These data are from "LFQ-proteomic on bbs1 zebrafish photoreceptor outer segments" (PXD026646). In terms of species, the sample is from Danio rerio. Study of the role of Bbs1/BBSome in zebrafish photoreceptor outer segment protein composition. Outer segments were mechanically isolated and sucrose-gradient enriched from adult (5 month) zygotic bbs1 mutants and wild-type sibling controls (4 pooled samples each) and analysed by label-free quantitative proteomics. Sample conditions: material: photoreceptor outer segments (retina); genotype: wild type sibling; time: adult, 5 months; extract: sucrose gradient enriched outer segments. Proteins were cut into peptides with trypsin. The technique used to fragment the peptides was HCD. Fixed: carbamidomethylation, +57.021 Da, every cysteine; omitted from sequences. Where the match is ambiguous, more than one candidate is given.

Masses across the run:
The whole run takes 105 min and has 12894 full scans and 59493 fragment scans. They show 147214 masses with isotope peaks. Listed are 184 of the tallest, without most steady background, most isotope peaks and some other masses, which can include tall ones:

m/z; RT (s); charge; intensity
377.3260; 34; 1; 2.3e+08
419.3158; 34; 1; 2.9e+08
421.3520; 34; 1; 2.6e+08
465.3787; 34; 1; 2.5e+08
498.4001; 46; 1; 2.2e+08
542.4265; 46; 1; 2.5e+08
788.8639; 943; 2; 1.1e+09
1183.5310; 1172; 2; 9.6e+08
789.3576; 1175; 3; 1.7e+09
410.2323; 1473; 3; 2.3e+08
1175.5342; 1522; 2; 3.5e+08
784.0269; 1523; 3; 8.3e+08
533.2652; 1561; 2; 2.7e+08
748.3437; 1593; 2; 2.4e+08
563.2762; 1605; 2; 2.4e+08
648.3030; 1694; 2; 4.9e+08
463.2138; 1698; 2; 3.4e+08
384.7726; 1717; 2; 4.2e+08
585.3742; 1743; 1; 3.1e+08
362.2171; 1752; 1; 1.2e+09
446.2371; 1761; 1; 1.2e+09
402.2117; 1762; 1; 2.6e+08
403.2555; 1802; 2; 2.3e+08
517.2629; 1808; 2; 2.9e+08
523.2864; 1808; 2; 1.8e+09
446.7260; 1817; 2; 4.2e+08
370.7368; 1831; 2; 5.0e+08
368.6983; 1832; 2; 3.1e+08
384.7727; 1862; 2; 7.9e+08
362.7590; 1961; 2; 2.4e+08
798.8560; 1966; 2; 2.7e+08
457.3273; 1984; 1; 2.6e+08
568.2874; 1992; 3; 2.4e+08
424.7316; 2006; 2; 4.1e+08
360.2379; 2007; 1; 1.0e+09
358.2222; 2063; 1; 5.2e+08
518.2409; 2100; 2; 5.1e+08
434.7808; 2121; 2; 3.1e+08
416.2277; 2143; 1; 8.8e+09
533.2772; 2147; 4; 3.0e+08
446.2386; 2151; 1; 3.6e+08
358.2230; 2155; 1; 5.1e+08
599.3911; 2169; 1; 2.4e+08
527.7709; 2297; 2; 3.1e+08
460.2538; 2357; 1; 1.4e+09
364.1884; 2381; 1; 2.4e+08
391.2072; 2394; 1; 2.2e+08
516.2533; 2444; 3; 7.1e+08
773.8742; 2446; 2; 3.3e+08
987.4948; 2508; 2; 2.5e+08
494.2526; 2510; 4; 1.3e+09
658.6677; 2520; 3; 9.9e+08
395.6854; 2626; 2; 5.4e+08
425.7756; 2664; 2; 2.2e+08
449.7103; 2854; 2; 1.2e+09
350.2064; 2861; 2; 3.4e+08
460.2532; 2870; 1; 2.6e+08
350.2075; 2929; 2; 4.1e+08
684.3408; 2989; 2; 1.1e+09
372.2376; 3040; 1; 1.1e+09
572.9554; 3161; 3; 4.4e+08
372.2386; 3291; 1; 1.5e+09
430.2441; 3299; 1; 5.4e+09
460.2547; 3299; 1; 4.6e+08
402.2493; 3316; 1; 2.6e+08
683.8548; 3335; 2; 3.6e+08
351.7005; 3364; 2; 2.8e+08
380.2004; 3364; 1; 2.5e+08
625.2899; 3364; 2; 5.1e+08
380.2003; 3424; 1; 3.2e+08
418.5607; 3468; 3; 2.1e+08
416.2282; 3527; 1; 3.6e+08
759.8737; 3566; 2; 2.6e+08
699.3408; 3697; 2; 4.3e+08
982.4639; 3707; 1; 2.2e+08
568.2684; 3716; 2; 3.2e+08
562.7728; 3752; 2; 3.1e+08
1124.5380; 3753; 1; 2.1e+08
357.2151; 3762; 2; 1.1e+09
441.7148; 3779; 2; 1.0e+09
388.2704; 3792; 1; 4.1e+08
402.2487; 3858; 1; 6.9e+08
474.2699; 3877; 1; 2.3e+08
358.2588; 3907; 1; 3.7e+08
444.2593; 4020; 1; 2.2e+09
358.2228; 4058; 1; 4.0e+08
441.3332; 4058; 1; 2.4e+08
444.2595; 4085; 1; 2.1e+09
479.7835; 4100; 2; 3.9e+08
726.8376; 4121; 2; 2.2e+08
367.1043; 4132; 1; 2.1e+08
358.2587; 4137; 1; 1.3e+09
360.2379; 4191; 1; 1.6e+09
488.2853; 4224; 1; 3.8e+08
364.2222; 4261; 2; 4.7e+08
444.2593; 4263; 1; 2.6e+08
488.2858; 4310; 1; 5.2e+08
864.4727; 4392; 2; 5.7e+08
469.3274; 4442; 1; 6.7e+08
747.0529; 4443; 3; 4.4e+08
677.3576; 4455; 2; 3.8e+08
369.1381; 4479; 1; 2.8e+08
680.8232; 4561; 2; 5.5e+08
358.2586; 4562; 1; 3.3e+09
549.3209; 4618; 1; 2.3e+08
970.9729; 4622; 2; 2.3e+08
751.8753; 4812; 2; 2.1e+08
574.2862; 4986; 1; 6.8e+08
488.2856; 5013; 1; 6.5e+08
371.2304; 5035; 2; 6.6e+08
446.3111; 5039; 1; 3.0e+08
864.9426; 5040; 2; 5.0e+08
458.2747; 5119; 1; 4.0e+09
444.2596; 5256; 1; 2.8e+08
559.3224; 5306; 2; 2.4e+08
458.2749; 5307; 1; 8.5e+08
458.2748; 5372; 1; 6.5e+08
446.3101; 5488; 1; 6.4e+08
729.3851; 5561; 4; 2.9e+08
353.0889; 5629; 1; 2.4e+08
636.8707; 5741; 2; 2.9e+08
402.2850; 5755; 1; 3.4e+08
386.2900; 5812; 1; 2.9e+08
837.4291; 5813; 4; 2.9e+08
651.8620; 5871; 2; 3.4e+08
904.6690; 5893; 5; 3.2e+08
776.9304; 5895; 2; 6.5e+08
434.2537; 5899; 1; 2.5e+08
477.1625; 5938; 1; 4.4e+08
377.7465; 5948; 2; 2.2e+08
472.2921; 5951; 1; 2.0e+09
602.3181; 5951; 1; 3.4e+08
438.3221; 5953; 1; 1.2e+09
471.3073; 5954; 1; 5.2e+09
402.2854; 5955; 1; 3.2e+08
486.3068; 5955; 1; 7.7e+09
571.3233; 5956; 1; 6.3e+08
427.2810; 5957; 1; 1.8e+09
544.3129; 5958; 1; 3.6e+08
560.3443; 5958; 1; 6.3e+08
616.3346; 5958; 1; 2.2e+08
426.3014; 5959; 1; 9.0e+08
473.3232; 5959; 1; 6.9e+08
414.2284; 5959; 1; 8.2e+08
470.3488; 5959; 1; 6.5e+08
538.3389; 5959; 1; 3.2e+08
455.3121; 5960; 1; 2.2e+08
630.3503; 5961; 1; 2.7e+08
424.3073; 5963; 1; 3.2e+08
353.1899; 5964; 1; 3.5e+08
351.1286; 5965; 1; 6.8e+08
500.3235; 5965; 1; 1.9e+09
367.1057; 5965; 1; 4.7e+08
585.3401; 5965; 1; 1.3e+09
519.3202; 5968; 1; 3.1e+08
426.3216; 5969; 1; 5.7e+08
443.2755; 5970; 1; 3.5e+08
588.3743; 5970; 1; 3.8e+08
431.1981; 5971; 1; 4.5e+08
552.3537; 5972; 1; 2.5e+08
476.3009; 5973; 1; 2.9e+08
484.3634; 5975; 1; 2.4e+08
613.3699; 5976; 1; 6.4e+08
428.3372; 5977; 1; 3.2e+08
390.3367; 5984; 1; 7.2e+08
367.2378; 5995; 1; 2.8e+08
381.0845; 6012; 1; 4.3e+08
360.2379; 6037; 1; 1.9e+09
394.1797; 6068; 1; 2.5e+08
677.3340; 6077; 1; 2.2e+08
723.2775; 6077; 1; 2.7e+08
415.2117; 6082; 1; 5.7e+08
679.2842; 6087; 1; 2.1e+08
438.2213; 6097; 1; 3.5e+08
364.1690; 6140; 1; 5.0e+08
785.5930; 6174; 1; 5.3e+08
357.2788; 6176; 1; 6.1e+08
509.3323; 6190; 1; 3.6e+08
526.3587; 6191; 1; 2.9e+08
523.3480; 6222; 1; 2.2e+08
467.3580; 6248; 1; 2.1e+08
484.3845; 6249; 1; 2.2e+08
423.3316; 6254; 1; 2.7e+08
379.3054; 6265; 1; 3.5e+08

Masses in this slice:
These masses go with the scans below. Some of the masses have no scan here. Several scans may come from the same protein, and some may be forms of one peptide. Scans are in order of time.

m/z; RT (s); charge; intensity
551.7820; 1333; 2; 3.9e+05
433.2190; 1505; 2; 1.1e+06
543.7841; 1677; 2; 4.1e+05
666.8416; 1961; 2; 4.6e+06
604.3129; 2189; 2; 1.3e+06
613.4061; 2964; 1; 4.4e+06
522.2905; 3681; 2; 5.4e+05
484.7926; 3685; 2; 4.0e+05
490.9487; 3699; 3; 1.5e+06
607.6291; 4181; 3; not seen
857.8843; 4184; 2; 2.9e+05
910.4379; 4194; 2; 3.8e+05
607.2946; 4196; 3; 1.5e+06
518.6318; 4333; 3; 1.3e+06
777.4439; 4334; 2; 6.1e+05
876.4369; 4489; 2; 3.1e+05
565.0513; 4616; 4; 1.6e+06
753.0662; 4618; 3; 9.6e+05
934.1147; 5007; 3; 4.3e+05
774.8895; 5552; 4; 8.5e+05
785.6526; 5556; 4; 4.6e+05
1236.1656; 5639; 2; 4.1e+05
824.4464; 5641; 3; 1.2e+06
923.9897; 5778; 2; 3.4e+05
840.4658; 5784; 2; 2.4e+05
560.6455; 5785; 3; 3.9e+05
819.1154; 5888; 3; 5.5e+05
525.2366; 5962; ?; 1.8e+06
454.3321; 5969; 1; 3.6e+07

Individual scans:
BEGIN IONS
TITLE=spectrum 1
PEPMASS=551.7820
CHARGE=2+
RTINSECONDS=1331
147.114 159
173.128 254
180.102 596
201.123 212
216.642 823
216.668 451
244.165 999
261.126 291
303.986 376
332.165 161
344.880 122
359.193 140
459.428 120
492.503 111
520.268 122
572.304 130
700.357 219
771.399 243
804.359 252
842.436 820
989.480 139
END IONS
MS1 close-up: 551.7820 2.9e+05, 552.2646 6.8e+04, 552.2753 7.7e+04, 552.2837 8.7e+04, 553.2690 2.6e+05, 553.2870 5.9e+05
Best candidate: IM(ox)AAQVNDPK
Estimated confidence: confident, 99%
Other contenders: none found
Protein: Cadherin-related family member 5 isoform X2 (cdhr5-rs, A0A8M3AYT5)
Peak assignments: 147.114 -> y1, 244.165 -> y2, 359.193 -> y3, 572.304 -> y5, 700.357 -> y6, 771.399 -> y7, 842.436 -> y8, 989.480 -> y9, 261.126 -> b2, 332.165 -> b3

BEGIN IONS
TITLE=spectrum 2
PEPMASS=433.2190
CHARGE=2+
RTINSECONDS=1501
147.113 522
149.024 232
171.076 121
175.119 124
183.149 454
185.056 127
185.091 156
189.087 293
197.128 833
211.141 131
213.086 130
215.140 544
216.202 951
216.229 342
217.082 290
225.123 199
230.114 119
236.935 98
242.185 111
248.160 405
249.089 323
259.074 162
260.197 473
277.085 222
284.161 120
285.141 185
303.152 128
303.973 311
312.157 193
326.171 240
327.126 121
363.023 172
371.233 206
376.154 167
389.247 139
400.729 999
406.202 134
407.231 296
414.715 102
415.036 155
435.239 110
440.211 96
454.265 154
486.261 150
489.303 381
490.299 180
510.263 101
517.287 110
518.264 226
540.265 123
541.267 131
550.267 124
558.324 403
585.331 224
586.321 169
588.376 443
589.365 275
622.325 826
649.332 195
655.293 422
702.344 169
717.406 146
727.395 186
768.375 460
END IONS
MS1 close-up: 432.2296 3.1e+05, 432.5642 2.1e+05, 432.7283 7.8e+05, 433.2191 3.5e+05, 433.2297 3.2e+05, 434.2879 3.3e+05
Best candidate: PLDYETK
Estimated confidence: probable, 95%
Other contenders: none found
Protein: Cadherin-related family member 5 isoform X2 (cdhr5-rs, A0A8M3AYT5)
Peak assignments: 147.113 -> y1, 248.160 -> y2, 540.265 -> y4, 655.293 -> y5, 768.375 -> y6, 211.141 -> b2, 326.171 -> b3, 183.149 -> a2

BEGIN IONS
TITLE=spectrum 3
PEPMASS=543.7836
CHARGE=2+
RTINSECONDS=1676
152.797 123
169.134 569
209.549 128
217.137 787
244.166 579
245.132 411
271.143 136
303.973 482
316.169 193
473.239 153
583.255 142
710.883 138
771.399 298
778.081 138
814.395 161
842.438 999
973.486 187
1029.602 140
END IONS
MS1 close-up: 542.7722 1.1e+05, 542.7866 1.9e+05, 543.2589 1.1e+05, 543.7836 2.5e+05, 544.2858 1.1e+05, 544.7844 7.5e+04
Relative to scan 1, this peptide measures about 16.00 Da lighter. Shared peaks include that scan's y2, y7 and y8. Moved by the same mass: scan 1's b2 to 245.132, b3 to 316.169, y9 to 973.486.
Best candidate: IMAAQVNDPK
Estimated confidence: confident, 99%
Other contenders: none found
Protein: Cadherin-related family member 5 isoform X2 (cdhr5-rs, A0A8M3AYT5)
Peak assignments: 244.166 -> y2, 473.239 -> y4, 771.399 -> y7, 842.438 -> y8, 973.486 -> y9, 245.132 -> b2, 316.169 -> b3, 217.137 -> a2, 271.143 -> int. AAQ

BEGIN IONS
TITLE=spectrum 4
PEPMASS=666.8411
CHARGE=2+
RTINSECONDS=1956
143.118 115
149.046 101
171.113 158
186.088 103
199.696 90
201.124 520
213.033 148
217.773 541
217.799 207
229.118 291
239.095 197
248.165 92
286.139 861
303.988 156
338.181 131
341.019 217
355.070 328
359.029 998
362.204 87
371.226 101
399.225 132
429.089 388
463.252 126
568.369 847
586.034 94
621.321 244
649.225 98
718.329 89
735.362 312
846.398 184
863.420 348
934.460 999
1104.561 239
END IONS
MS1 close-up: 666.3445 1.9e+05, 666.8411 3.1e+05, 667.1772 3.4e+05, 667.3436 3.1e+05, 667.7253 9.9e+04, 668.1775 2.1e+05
Best candidate: DLGLAQNSATNTK
Estimated confidence: confident, 99%
Other contenders: none found
Protein: 3-hydroxyisobutyrate dehydrogenase (hibadhb, Q7SXJ4)
Peak assignments: 248.165 -> y2, 362.204 -> y3, 463.252 -> y4, 621.321 -> y6, 735.362 -> y7, 863.420 -> y8, 934.460 -> y9, 1104.561 -> y11, 229.118 -> b2, 286.139 -> b3, 399.225 -> b4, 718.329 -> y7-NH3, 846.398 -> y8-NH3, 201.124 -> a2, 371.226 -> a4, 143.118 -> int. LG-CO, 171.113 -> int. LG

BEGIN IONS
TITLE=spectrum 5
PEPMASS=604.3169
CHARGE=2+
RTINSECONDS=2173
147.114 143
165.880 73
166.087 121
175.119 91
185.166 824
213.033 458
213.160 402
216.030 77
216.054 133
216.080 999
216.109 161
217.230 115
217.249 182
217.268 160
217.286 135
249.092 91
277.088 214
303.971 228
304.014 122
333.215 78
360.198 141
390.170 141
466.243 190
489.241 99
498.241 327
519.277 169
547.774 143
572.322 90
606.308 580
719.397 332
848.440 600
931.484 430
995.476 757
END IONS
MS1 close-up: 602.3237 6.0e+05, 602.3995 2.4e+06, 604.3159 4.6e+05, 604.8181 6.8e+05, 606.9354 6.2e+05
Best candidate: LVM(ox)ELSGESVK
Estimated confidence: confident, 99%
Other contenders: none found
Protein: NADH dehydrogenase [ubiquinone] iron-sulfur protein 2, mitochondrial (ndufs2, F1Q4N4)
Peak assignments: 147.114 -> y1, 333.215 -> y3, 519.277 -> y5, 606.308 -> y6, 719.397 -> y7, 848.440 -> y8, 995.476 -> y9, 498.241 -> y9++, 547.774 -> y10++, 213.160 -> b2, 360.198 -> b3, 489.241 -> b4, 466.243 -> y9-CH4SO++, 185.166 -> a2, 572.322 -> precursor-CH4SO++, 249.092 -> int. M(ox)E-CO, 277.088 -> int. M(ox)E, 390.170 -> int. M(ox)EL

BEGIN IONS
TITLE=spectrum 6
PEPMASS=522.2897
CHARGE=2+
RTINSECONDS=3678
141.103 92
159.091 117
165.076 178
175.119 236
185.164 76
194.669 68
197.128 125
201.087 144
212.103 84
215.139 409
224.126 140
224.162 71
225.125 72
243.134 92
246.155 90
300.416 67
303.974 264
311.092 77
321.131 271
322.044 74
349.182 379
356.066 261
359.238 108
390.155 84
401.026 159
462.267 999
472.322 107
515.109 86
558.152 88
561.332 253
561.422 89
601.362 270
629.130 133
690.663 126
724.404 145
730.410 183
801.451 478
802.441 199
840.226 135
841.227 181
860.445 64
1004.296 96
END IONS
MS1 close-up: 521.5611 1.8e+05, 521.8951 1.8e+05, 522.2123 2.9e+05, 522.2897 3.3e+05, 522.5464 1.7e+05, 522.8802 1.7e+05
Best candidate: EIAEELLAR
Estimated confidence: confident, 99%
Other contenders: none found
Protein: AMP deaminase (ampd2a, A0A8M1REB8)
Peak assignments: 175.119 -> y1, 246.155 -> y2, 359.238 -> y3, 472.322 -> y4, 601.362 -> y5, 730.410 -> y6, 801.451 -> y7, 243.134 -> b2, 225.125 -> b2-H2O, 215.139 -> a2

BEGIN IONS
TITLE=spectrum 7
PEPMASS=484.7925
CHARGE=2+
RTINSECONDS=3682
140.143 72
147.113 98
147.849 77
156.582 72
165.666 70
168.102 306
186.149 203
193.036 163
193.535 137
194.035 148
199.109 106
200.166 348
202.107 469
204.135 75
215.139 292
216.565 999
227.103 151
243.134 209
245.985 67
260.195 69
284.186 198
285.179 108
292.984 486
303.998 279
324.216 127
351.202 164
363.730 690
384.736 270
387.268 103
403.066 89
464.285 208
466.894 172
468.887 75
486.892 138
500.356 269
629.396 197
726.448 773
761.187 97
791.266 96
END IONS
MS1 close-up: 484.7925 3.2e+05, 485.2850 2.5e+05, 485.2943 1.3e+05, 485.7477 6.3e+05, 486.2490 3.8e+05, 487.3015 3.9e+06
Best candidate: LEPEILVR
Estimated confidence: probable, 95%
Other contenders: none found
Protein: AMP deaminase (ampd2a, A0A8M1REB8)
Peak assignments: 387.268 -> y3, 500.356 -> y4, 629.396 -> y5, 726.448 -> y6, 363.730 -> y6++, 243.134 -> b2, 215.139 -> a2

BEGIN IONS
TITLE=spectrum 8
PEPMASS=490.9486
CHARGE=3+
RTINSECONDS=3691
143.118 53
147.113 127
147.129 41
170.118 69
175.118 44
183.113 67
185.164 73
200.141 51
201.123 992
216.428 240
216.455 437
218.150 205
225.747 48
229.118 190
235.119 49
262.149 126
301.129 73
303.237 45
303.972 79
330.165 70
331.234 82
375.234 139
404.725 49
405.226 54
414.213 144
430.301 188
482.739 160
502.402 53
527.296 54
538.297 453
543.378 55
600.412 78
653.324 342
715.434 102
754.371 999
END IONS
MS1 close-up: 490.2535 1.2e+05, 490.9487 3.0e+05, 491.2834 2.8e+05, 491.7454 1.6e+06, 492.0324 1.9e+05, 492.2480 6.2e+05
Best candidate: LYHITQDGIVIAK
Estimated confidence: confident, 99%
Other contenders: none found
Protein: Cadherin-related family member 5 isoform X2 (cdhr5-rs, A0A8M3AYT5)
Peak assignments: 147.113 -> y1, 218.150 -> y2, 331.234 -> y3, 430.301 -> y4, 600.412 -> y6, 715.434 -> y7, 414.213 -> b3, 527.296 -> b4, 200.141 -> y2-H2O, 201.123 -> y2-NH3

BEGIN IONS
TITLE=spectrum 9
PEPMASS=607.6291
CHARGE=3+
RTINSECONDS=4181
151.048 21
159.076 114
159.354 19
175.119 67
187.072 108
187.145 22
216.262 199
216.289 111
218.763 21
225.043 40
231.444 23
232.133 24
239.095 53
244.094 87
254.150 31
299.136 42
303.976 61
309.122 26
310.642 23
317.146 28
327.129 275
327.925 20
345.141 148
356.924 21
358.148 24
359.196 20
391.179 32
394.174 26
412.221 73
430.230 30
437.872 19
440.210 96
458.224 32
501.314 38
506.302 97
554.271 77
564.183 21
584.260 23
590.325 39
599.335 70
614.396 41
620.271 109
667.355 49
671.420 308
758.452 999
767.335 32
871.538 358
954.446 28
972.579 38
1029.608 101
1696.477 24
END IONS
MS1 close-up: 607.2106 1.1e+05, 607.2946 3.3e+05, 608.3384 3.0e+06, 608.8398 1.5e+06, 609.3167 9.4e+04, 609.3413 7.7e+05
Best candidate: HGYPVIATDVFPESCK selected as M+1
Estimated confidence: likely, 80%
Other contenders: none found
Protein: 3-hydroxyisobutyrate dehydrogenase (hibadhb, Q7SXJ4), if the peptide is right
Peak assignments: 394.174 -> y3, 620.271 -> y5, 310.642 -> y5++, 767.335 -> y6, 358.148 -> b3, 554.271 -> b5, 667.355 -> b6

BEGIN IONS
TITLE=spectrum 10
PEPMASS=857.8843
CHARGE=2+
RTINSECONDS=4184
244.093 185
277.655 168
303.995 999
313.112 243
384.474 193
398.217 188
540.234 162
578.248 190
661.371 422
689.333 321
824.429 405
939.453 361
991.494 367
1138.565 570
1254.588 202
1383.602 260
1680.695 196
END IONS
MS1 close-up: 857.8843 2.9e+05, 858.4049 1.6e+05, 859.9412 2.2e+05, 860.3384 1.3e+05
Best candidate: DSQEDTVDYPFIER selected as M+1
Estimated confidence: probable, 90%
Other contenders: none found
Protein: AMP deaminase (ampd2a, A0A8M1REB8)
Peak assignments: 661.371 -> y5, 824.429 -> y6, 939.453 -> y7, 1254.588 -> y10, 313.112 -> b3-H2O

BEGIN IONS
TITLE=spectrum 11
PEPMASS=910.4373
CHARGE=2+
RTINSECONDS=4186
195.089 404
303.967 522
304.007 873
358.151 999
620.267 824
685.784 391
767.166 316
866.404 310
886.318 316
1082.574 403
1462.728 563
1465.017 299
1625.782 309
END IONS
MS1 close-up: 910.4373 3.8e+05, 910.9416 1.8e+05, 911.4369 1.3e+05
Best candidate: HGYPVIATDVFPESCK
Estimated confidence: probable, 90%
Other contenders: none found
Protein: 3-hydroxyisobutyrate dehydrogenase (hibadhb, Q7SXJ4)
Peak assignments: 620.267 -> y5, 866.404 -> y7, 1462.728 -> y13, 1625.782 -> y14, 195.089 -> b2, 358.151 -> b3

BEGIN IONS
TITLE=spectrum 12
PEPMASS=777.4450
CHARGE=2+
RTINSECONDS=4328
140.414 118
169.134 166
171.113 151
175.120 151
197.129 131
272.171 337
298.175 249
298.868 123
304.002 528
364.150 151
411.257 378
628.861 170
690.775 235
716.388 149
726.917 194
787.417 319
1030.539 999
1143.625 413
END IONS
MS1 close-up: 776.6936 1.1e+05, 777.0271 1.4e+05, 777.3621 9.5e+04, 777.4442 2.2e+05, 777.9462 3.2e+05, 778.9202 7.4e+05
Best candidate: TPVLLGSVAHQIYR
Estimated confidence: confident, 99%
Other contenders: none found
Protein: 3-hydroxyisobutyrate dehydrogenase (hibadhb, Q7SXJ4)
Peak assignments: 175.120 -> y1, 716.388 -> y5, 787.417 -> y6, 1030.539 -> y9, 1143.625 -> y10, 628.861 -> y11++, 726.917 -> y13++, 298.175 -> b3, 411.257 -> b4, 171.113 -> a2, 169.134 -> int. PV-CO, 197.129 -> int. PV

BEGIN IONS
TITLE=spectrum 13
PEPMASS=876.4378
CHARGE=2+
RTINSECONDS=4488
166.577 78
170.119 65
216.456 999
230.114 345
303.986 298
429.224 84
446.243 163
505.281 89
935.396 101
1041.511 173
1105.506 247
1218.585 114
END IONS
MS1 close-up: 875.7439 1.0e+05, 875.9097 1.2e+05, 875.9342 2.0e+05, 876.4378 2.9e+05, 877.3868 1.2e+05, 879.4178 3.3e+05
Best candidate: TQVGFIGLGNM(ox)GNPMAK selected as M+1
Estimated confidence: probable, 85%
Other contenders: none found
Protein: 3-hydroxyisobutyrate dehydrogenase (hibadhb, Q7SXJ4)
Peak assignments: 446.243 -> y4, 935.396 -> y9, 1105.506 -> y11, 1218.585 -> y12, 230.114 -> b2, 429.224 -> y4-NH3, 1041.511 -> y11-CH4SO

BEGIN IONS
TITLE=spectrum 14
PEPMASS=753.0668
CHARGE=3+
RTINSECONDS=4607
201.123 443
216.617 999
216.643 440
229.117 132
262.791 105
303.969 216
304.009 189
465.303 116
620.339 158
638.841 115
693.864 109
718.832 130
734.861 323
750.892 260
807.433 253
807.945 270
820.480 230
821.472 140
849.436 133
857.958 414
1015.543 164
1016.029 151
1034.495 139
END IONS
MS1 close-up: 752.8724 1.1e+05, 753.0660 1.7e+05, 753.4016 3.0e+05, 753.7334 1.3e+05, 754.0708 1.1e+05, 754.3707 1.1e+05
Best candidate: DLSNLTINFGPQHPAAHGVLR
Estimated confidence: probable, 90%
Other contenders: none found
Protein: NADH dehydrogenase [ubiquinone] iron-sulfur protein 2, mitochondrial (ndufs2, F1Q4N4)
Peak assignments: 820.480 -> y8, 620.339 -> y12++, 693.864 -> y13++, 750.892 -> y14++, 807.433 -> y15++, 857.958 -> y16++, 229.117 -> b2, 849.436 -> y16-NH3++, 201.123 -> a2

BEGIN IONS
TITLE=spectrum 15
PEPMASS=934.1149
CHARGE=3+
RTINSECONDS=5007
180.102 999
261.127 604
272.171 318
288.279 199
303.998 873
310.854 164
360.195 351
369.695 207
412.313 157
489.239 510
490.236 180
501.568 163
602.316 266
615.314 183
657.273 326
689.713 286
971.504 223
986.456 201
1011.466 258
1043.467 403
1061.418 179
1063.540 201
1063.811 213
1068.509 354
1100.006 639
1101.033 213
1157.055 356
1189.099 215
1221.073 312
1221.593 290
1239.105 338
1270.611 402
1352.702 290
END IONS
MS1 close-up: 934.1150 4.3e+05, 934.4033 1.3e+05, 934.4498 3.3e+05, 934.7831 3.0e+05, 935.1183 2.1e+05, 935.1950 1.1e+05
Best candidate: IM(ox)VEILNENDNM(ox)PHFIEDTIQPR
Estimated confidence: probable, 90%
Other contenders: none found
Protein: Cadherin-related family member 5 isoform X2 (cdhr5-rs, A0A8M3AYT5)
Peak assignments: 272.171 -> y2, 971.504 -> y8, 1352.702 -> y11, 986.456 -> y16++, 1043.467 -> y17++, 1100.006 -> y18++, 1221.073 -> y20++, 1270.611 -> y21++, 261.127 -> b2, 360.195 -> b3, 489.239 -> b4, 602.316 -> b5, 1011.466 -> y17-CH4SO++

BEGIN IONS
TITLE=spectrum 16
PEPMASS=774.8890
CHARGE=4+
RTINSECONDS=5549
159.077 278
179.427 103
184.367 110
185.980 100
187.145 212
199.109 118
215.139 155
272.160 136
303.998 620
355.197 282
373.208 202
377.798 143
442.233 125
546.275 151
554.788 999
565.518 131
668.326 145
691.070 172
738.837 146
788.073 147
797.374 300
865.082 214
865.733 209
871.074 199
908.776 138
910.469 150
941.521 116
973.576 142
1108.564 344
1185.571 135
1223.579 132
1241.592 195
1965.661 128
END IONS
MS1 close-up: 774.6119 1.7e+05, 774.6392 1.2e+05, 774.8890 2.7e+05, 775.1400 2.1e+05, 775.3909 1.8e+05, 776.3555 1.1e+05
Best candidate: unknown

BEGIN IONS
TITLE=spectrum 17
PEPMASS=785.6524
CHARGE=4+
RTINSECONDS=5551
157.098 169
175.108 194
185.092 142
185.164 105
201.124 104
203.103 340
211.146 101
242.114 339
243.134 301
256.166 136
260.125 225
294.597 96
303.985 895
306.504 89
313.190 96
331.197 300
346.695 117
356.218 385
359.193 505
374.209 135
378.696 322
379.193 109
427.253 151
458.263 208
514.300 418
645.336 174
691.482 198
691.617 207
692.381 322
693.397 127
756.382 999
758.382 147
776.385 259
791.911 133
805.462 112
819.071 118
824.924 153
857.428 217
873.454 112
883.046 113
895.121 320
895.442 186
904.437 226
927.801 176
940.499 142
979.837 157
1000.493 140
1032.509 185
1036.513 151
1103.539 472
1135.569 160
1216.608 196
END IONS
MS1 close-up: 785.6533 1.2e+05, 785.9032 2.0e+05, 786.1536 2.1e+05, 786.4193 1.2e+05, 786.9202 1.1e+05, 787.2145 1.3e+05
Best candidate: TTGVVLDAGDGVTHAVPIYEGFAIPHSIM(ox)R
Estimated confidence: possible, 60%
Other contenders: none found
Protein: Actin related protein 1, centractin (actr1b, Q7ZUZ2), if the peptide is right
Peak assignments: 756.382 -> y6, 378.696 -> y6++, 940.499 -> y8, 873.454 -> y15++, 927.801 -> y26+++, 979.837 -> y28+++, 203.103 -> b2, 260.125 -> b3, 359.193 -> b4, 458.263 -> b5, 692.381 -> y6-CH4SO, 346.695 -> y6-CH4SO++, 185.092 -> b2-H2O, 242.114 -> b3-H2O, 175.108 -> a2, 331.197 -> a4, 256.166 -> int. GVV, 374.209 -> int. PIY, 427.253 -> int. VVLD

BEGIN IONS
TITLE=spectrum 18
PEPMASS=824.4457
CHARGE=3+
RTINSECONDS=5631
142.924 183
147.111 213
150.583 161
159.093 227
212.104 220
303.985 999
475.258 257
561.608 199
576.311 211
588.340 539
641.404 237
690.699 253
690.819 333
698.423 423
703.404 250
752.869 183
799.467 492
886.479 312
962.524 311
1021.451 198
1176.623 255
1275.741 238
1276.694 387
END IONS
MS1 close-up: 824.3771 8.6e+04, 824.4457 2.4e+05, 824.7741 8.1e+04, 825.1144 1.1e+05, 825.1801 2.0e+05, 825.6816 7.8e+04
Best candidate: IITM(ox)LPSNPNVVDVYTGPNGILK
Estimated confidence: probable, 90%
Other contenders: none found
Protein: 3-hydroxyisobutyrate dehydrogenase (hibadhb, Q7SXJ4)
Peak assignments: 147.111 -> y1, 641.404 -> y6, 698.423 -> y7, 799.467 -> y8, 962.524 -> y9, 1176.623 -> y11, 475.258 -> b4, 588.340 -> b5, 886.479 -> b8, 212.104 -> int. NP

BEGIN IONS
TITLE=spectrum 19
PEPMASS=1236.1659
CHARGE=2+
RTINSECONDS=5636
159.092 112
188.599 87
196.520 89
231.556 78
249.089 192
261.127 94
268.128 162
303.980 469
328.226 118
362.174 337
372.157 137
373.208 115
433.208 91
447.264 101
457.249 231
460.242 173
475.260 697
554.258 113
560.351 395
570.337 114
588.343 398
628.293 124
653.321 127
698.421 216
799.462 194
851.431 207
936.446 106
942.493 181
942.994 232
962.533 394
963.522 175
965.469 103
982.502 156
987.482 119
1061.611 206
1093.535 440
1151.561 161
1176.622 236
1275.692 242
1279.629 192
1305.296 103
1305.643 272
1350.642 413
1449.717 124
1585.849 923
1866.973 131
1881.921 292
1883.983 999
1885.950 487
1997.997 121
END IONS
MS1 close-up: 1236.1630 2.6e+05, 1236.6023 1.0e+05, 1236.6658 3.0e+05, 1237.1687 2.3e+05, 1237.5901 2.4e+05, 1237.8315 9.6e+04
Same neutral mass as scan 18, at another charge and at about the same time. Recurring here: scan 18's b4, b5, y7, y8, y9 and y11.
Best candidate: IITM(ox)LPSNPNVVDVYTGPNGILK
Estimated confidence: probable, 90%
Other contenders: none found
Protein: 3-hydroxyisobutyrate dehydrogenase (hibadhb, Q7SXJ4)
Peak assignments: 698.421 -> y7, 799.462 -> y8, 962.533 -> y9, 1061.611 -> y10, 1176.622 -> y11, 1275.692 -> y12, 1585.849 -> y15, 1883.983 -> y18, 942.493 -> y18++, 328.226 -> b3, 475.260 -> b4, 588.343 -> b5, 1866.973 -> y18-NH3, 457.249 -> b4-H2O, 570.337 -> b5-H2O, 447.264 -> a4, 560.351 -> a5, 249.089 -> int. TM(ox), 261.127 -> int. M(ox)L, 362.174 -> int. ITM(ox), 942.994 -> y18++ M+1

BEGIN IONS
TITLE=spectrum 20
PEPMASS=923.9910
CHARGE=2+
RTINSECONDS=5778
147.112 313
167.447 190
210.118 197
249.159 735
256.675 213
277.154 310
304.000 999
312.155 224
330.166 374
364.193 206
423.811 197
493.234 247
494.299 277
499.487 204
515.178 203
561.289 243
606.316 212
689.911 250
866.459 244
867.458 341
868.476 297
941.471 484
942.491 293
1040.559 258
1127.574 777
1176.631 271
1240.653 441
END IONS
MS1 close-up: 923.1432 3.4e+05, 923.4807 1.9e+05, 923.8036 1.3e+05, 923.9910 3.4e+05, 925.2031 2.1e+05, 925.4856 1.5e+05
Best candidate: YISELLSVNSM(ox)VFTVK selected as M+1
Estimated confidence: confident, 99%
Other contenders: none found
Protein: Cadherin-related family member 5 isoform X2 (cdhr5-rs, A0A8M3AYT5)
Peak assignments: 147.112 -> y1, 494.299 -> y4, 941.471 -> y8, 1040.559 -> y9, 1127.574 -> y10, 1240.653 -> y11, 277.154 -> b2, 364.193 -> b3, 493.234 -> b4, 606.316 -> b5, 249.159 -> a2, 312.155 -> int. ISE-H2O, 330.166 -> int. ISE

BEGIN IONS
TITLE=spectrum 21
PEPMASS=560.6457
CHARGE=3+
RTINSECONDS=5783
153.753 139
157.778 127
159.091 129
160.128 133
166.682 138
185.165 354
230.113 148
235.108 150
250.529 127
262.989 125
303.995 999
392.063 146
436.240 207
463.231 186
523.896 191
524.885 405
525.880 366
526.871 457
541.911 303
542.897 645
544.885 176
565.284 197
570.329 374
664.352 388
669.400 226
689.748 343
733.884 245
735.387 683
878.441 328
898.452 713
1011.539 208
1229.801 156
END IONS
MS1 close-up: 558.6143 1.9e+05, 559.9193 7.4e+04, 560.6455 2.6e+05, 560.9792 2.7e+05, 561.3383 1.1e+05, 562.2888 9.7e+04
Best candidate: TQLQVVIYAVETSTK
Estimated confidence: confident, 99%
Other contenders: none found
Protein: Cadherin-related family member 5 isoform X2 (cdhr5-rs, A0A8M3AYT5)
Peak assignments: 436.240 -> y4, 565.284 -> y5, 664.352 -> y6, 735.387 -> y7, 898.452 -> y8, 1011.539 -> y9, 230.113 -> b2, 570.329 -> b5, 669.400 -> b6

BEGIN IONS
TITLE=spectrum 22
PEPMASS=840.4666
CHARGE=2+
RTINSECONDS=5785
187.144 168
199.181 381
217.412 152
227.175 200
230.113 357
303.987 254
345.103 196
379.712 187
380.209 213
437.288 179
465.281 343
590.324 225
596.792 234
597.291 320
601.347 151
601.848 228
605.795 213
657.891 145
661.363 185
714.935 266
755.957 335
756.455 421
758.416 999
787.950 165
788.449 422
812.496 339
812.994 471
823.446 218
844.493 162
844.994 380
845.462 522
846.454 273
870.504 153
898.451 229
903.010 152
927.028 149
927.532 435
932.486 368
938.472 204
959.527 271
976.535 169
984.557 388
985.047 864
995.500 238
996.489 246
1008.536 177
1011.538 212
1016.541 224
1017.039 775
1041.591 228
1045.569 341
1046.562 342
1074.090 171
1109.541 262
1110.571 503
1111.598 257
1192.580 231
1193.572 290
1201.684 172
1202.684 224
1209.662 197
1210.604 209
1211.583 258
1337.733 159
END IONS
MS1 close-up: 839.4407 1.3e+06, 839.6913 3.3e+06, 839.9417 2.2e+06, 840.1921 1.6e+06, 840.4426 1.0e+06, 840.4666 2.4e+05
Same neutral mass as scan 21, at another charge and at about the same time. The peaks in common include scan 21's b2, y8 and y9.
Best candidate: TQLQVVIYAVETSTK
Estimated confidence: probable, 90%
Other contenders: none found
Protein: Cadherin-related family member 5 isoform X2 (cdhr5-rs, A0A8M3AYT5)
Peak assignments: 898.451 -> y8, 1011.538 -> y9, 1209.662 -> y11, 1337.733 -> y12, 230.113 -> b2, 927.532 -> b8-H2O

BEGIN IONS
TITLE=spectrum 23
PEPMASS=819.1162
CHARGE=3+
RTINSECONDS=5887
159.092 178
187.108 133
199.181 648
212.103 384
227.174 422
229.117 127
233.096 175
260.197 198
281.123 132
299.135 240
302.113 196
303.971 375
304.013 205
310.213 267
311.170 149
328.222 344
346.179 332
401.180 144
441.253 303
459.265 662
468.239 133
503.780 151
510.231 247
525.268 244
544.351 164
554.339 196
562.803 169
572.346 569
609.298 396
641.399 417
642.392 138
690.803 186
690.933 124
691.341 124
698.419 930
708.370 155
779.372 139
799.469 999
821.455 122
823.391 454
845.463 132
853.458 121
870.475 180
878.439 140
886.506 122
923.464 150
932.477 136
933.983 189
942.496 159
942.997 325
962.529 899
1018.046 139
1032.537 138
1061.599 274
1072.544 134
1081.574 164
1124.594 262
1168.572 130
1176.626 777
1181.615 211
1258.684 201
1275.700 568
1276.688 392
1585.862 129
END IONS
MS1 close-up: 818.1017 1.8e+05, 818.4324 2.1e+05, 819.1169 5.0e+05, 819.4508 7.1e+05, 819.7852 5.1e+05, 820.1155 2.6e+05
Compared with scan 18, the neutral mass is about 15.99 Da lighter. The peaks in common include scan 18's y6, y7, y8, y9 and y11. Shifted by that mass: that scan's b4 to 459.265, b5 to 572.346, b8 to 870.475.
Best candidate: IITMLPSNPNVVDVYTGPNGILK
Estimated confidence: confident, 99%
Other contenders: none found
Protein: 3-hydroxyisobutyrate dehydrogenase (hibadhb, Q7SXJ4)
Peak assignments: 260.197 -> y2, 544.351 -> y5, 641.399 -> y6, 698.419 -> y7, 799.469 -> y8, 962.529 -> y9, 1061.599 -> y10, 1176.626 -> y11, 1275.700 -> y12, 1585.862 -> y15, 942.496 -> y18++, 227.174 -> b2, 328.222 -> b3, 459.265 -> b4, 572.346 -> b5, 870.475 -> b8, 1081.574 -> b10, 1258.684 -> y12-NH3, 933.983 -> y18-NH3++, 310.213 -> b3-H2O, 441.253 -> b4-H2O, 554.339 -> b5-H2O, 853.458 -> b8-NH3, 199.181 -> a2, 212.103 -> int. NP, 233.096 -> int. TM, 281.123 -> int. PSN-H2O, 299.135 -> int. PSN, 311.170 -> int. PNV, 346.179 -> int. ITM, 510.231 -> int. PSNPN, 525.268 -> int. PNVVD, 609.298 -> int. PSNPNV, 942.997 -> y18++ M+1

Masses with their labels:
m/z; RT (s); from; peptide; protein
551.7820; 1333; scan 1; IM(ox)AAQVNDPK; cdhr5-rs
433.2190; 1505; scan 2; PLDYETK; cdhr5-rs
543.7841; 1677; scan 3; IMAAQVNDPK; cdhr5-rs
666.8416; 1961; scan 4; DLGLAQNSATNTK; hibadhb
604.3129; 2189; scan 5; LVM(ox)ELSGESVK; ndufs2
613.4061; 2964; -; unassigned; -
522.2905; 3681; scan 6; EIAEELLAR; ampd2a
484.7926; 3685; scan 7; LEPEILVR; ampd2a
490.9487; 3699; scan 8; LYHITQDGIVIAK; cdhr5-rs
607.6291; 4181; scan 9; HGYPVIATDVFPESCK selected as M+1 (uncertain); hibadhb, if the peptide is right
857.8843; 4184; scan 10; DSQEDTVDYPFIER selected as M+1; ampd2a
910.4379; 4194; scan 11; HGYPVIATDVFPESCK; hibadhb
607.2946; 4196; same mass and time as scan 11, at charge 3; HGYPVIATDVFPESCK; hibadhb
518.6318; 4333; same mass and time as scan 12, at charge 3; TPVLLGSVAHQIYR; hibadhb
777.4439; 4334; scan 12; TPVLLGSVAHQIYR; hibadhb
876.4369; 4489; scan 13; TQVGFIGLGNM(ox)GNPMAK selected as M+1; hibadhb
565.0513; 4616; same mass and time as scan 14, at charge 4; DLSNLTINFGPQHPAAHGVLR; ndufs2
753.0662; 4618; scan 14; DLSNLTINFGPQHPAAHGVLR; ndufs2
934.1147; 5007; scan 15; IM(ox)VEILNENDNM(ox)PHFIEDTIQPR; cdhr5-rs
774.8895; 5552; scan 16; unassigned; -
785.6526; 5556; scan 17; TTGVVLDAGDGVTHAVPIYEGFAIPHSIM(ox)R (uncertain); actr1b, if the peptide is right
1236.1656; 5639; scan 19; IITM(ox)LPSNPNVVDVYTGPNGILK; hibadhb
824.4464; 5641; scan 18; IITM(ox)LPSNPNVVDVYTGPNGILK; hibadhb
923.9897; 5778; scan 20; YISELLSVNSM(ox)VFTVK selected as M+1; cdhr5-rs
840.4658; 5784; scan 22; TQLQVVIYAVETSTK; cdhr5-rs
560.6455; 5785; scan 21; TQLQVVIYAVETSTK; cdhr5-rs
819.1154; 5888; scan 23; IITMLPSNPNVVDVYTGPNGILK; hibadhb
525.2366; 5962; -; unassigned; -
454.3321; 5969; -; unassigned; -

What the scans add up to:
- Scans 1, 2, 3, 8, 15, 20, 21 and 22: 6 peptides of Cadherin-related family member 5 isoform X2 (cdhr5-rs, A0A8M3AYT5). These scans cover residues 117-155, 193-214, 331-340 and 418-430 of its 758 residues.
- Scans 4, 11, 12, 13, 18, 19 and 23: 5 peptides of 3-hydroxyisobutyrate dehydrogenase (hibadhb, Q7SXJ4). These scans cover residues 33-49, 54-69, 92-114 and 278-304 of its 329 residues. Scan 9 may belong here too.
- Scans 5 and 14: 2 peptides of NADH dehydrogenase [ubiquinone] iron-sulfur protein 2, mitochondrial (ndufs2, F1Q4N4). These scans cover residues 77-108 of its 464 residues.
- Scans 6, 7 and 10: 3 peptides of AMP deaminase (ampd2a, A0A8M1REB8). These scans cover residues 70-78, 118-125 and 144-157 of its 823 residues.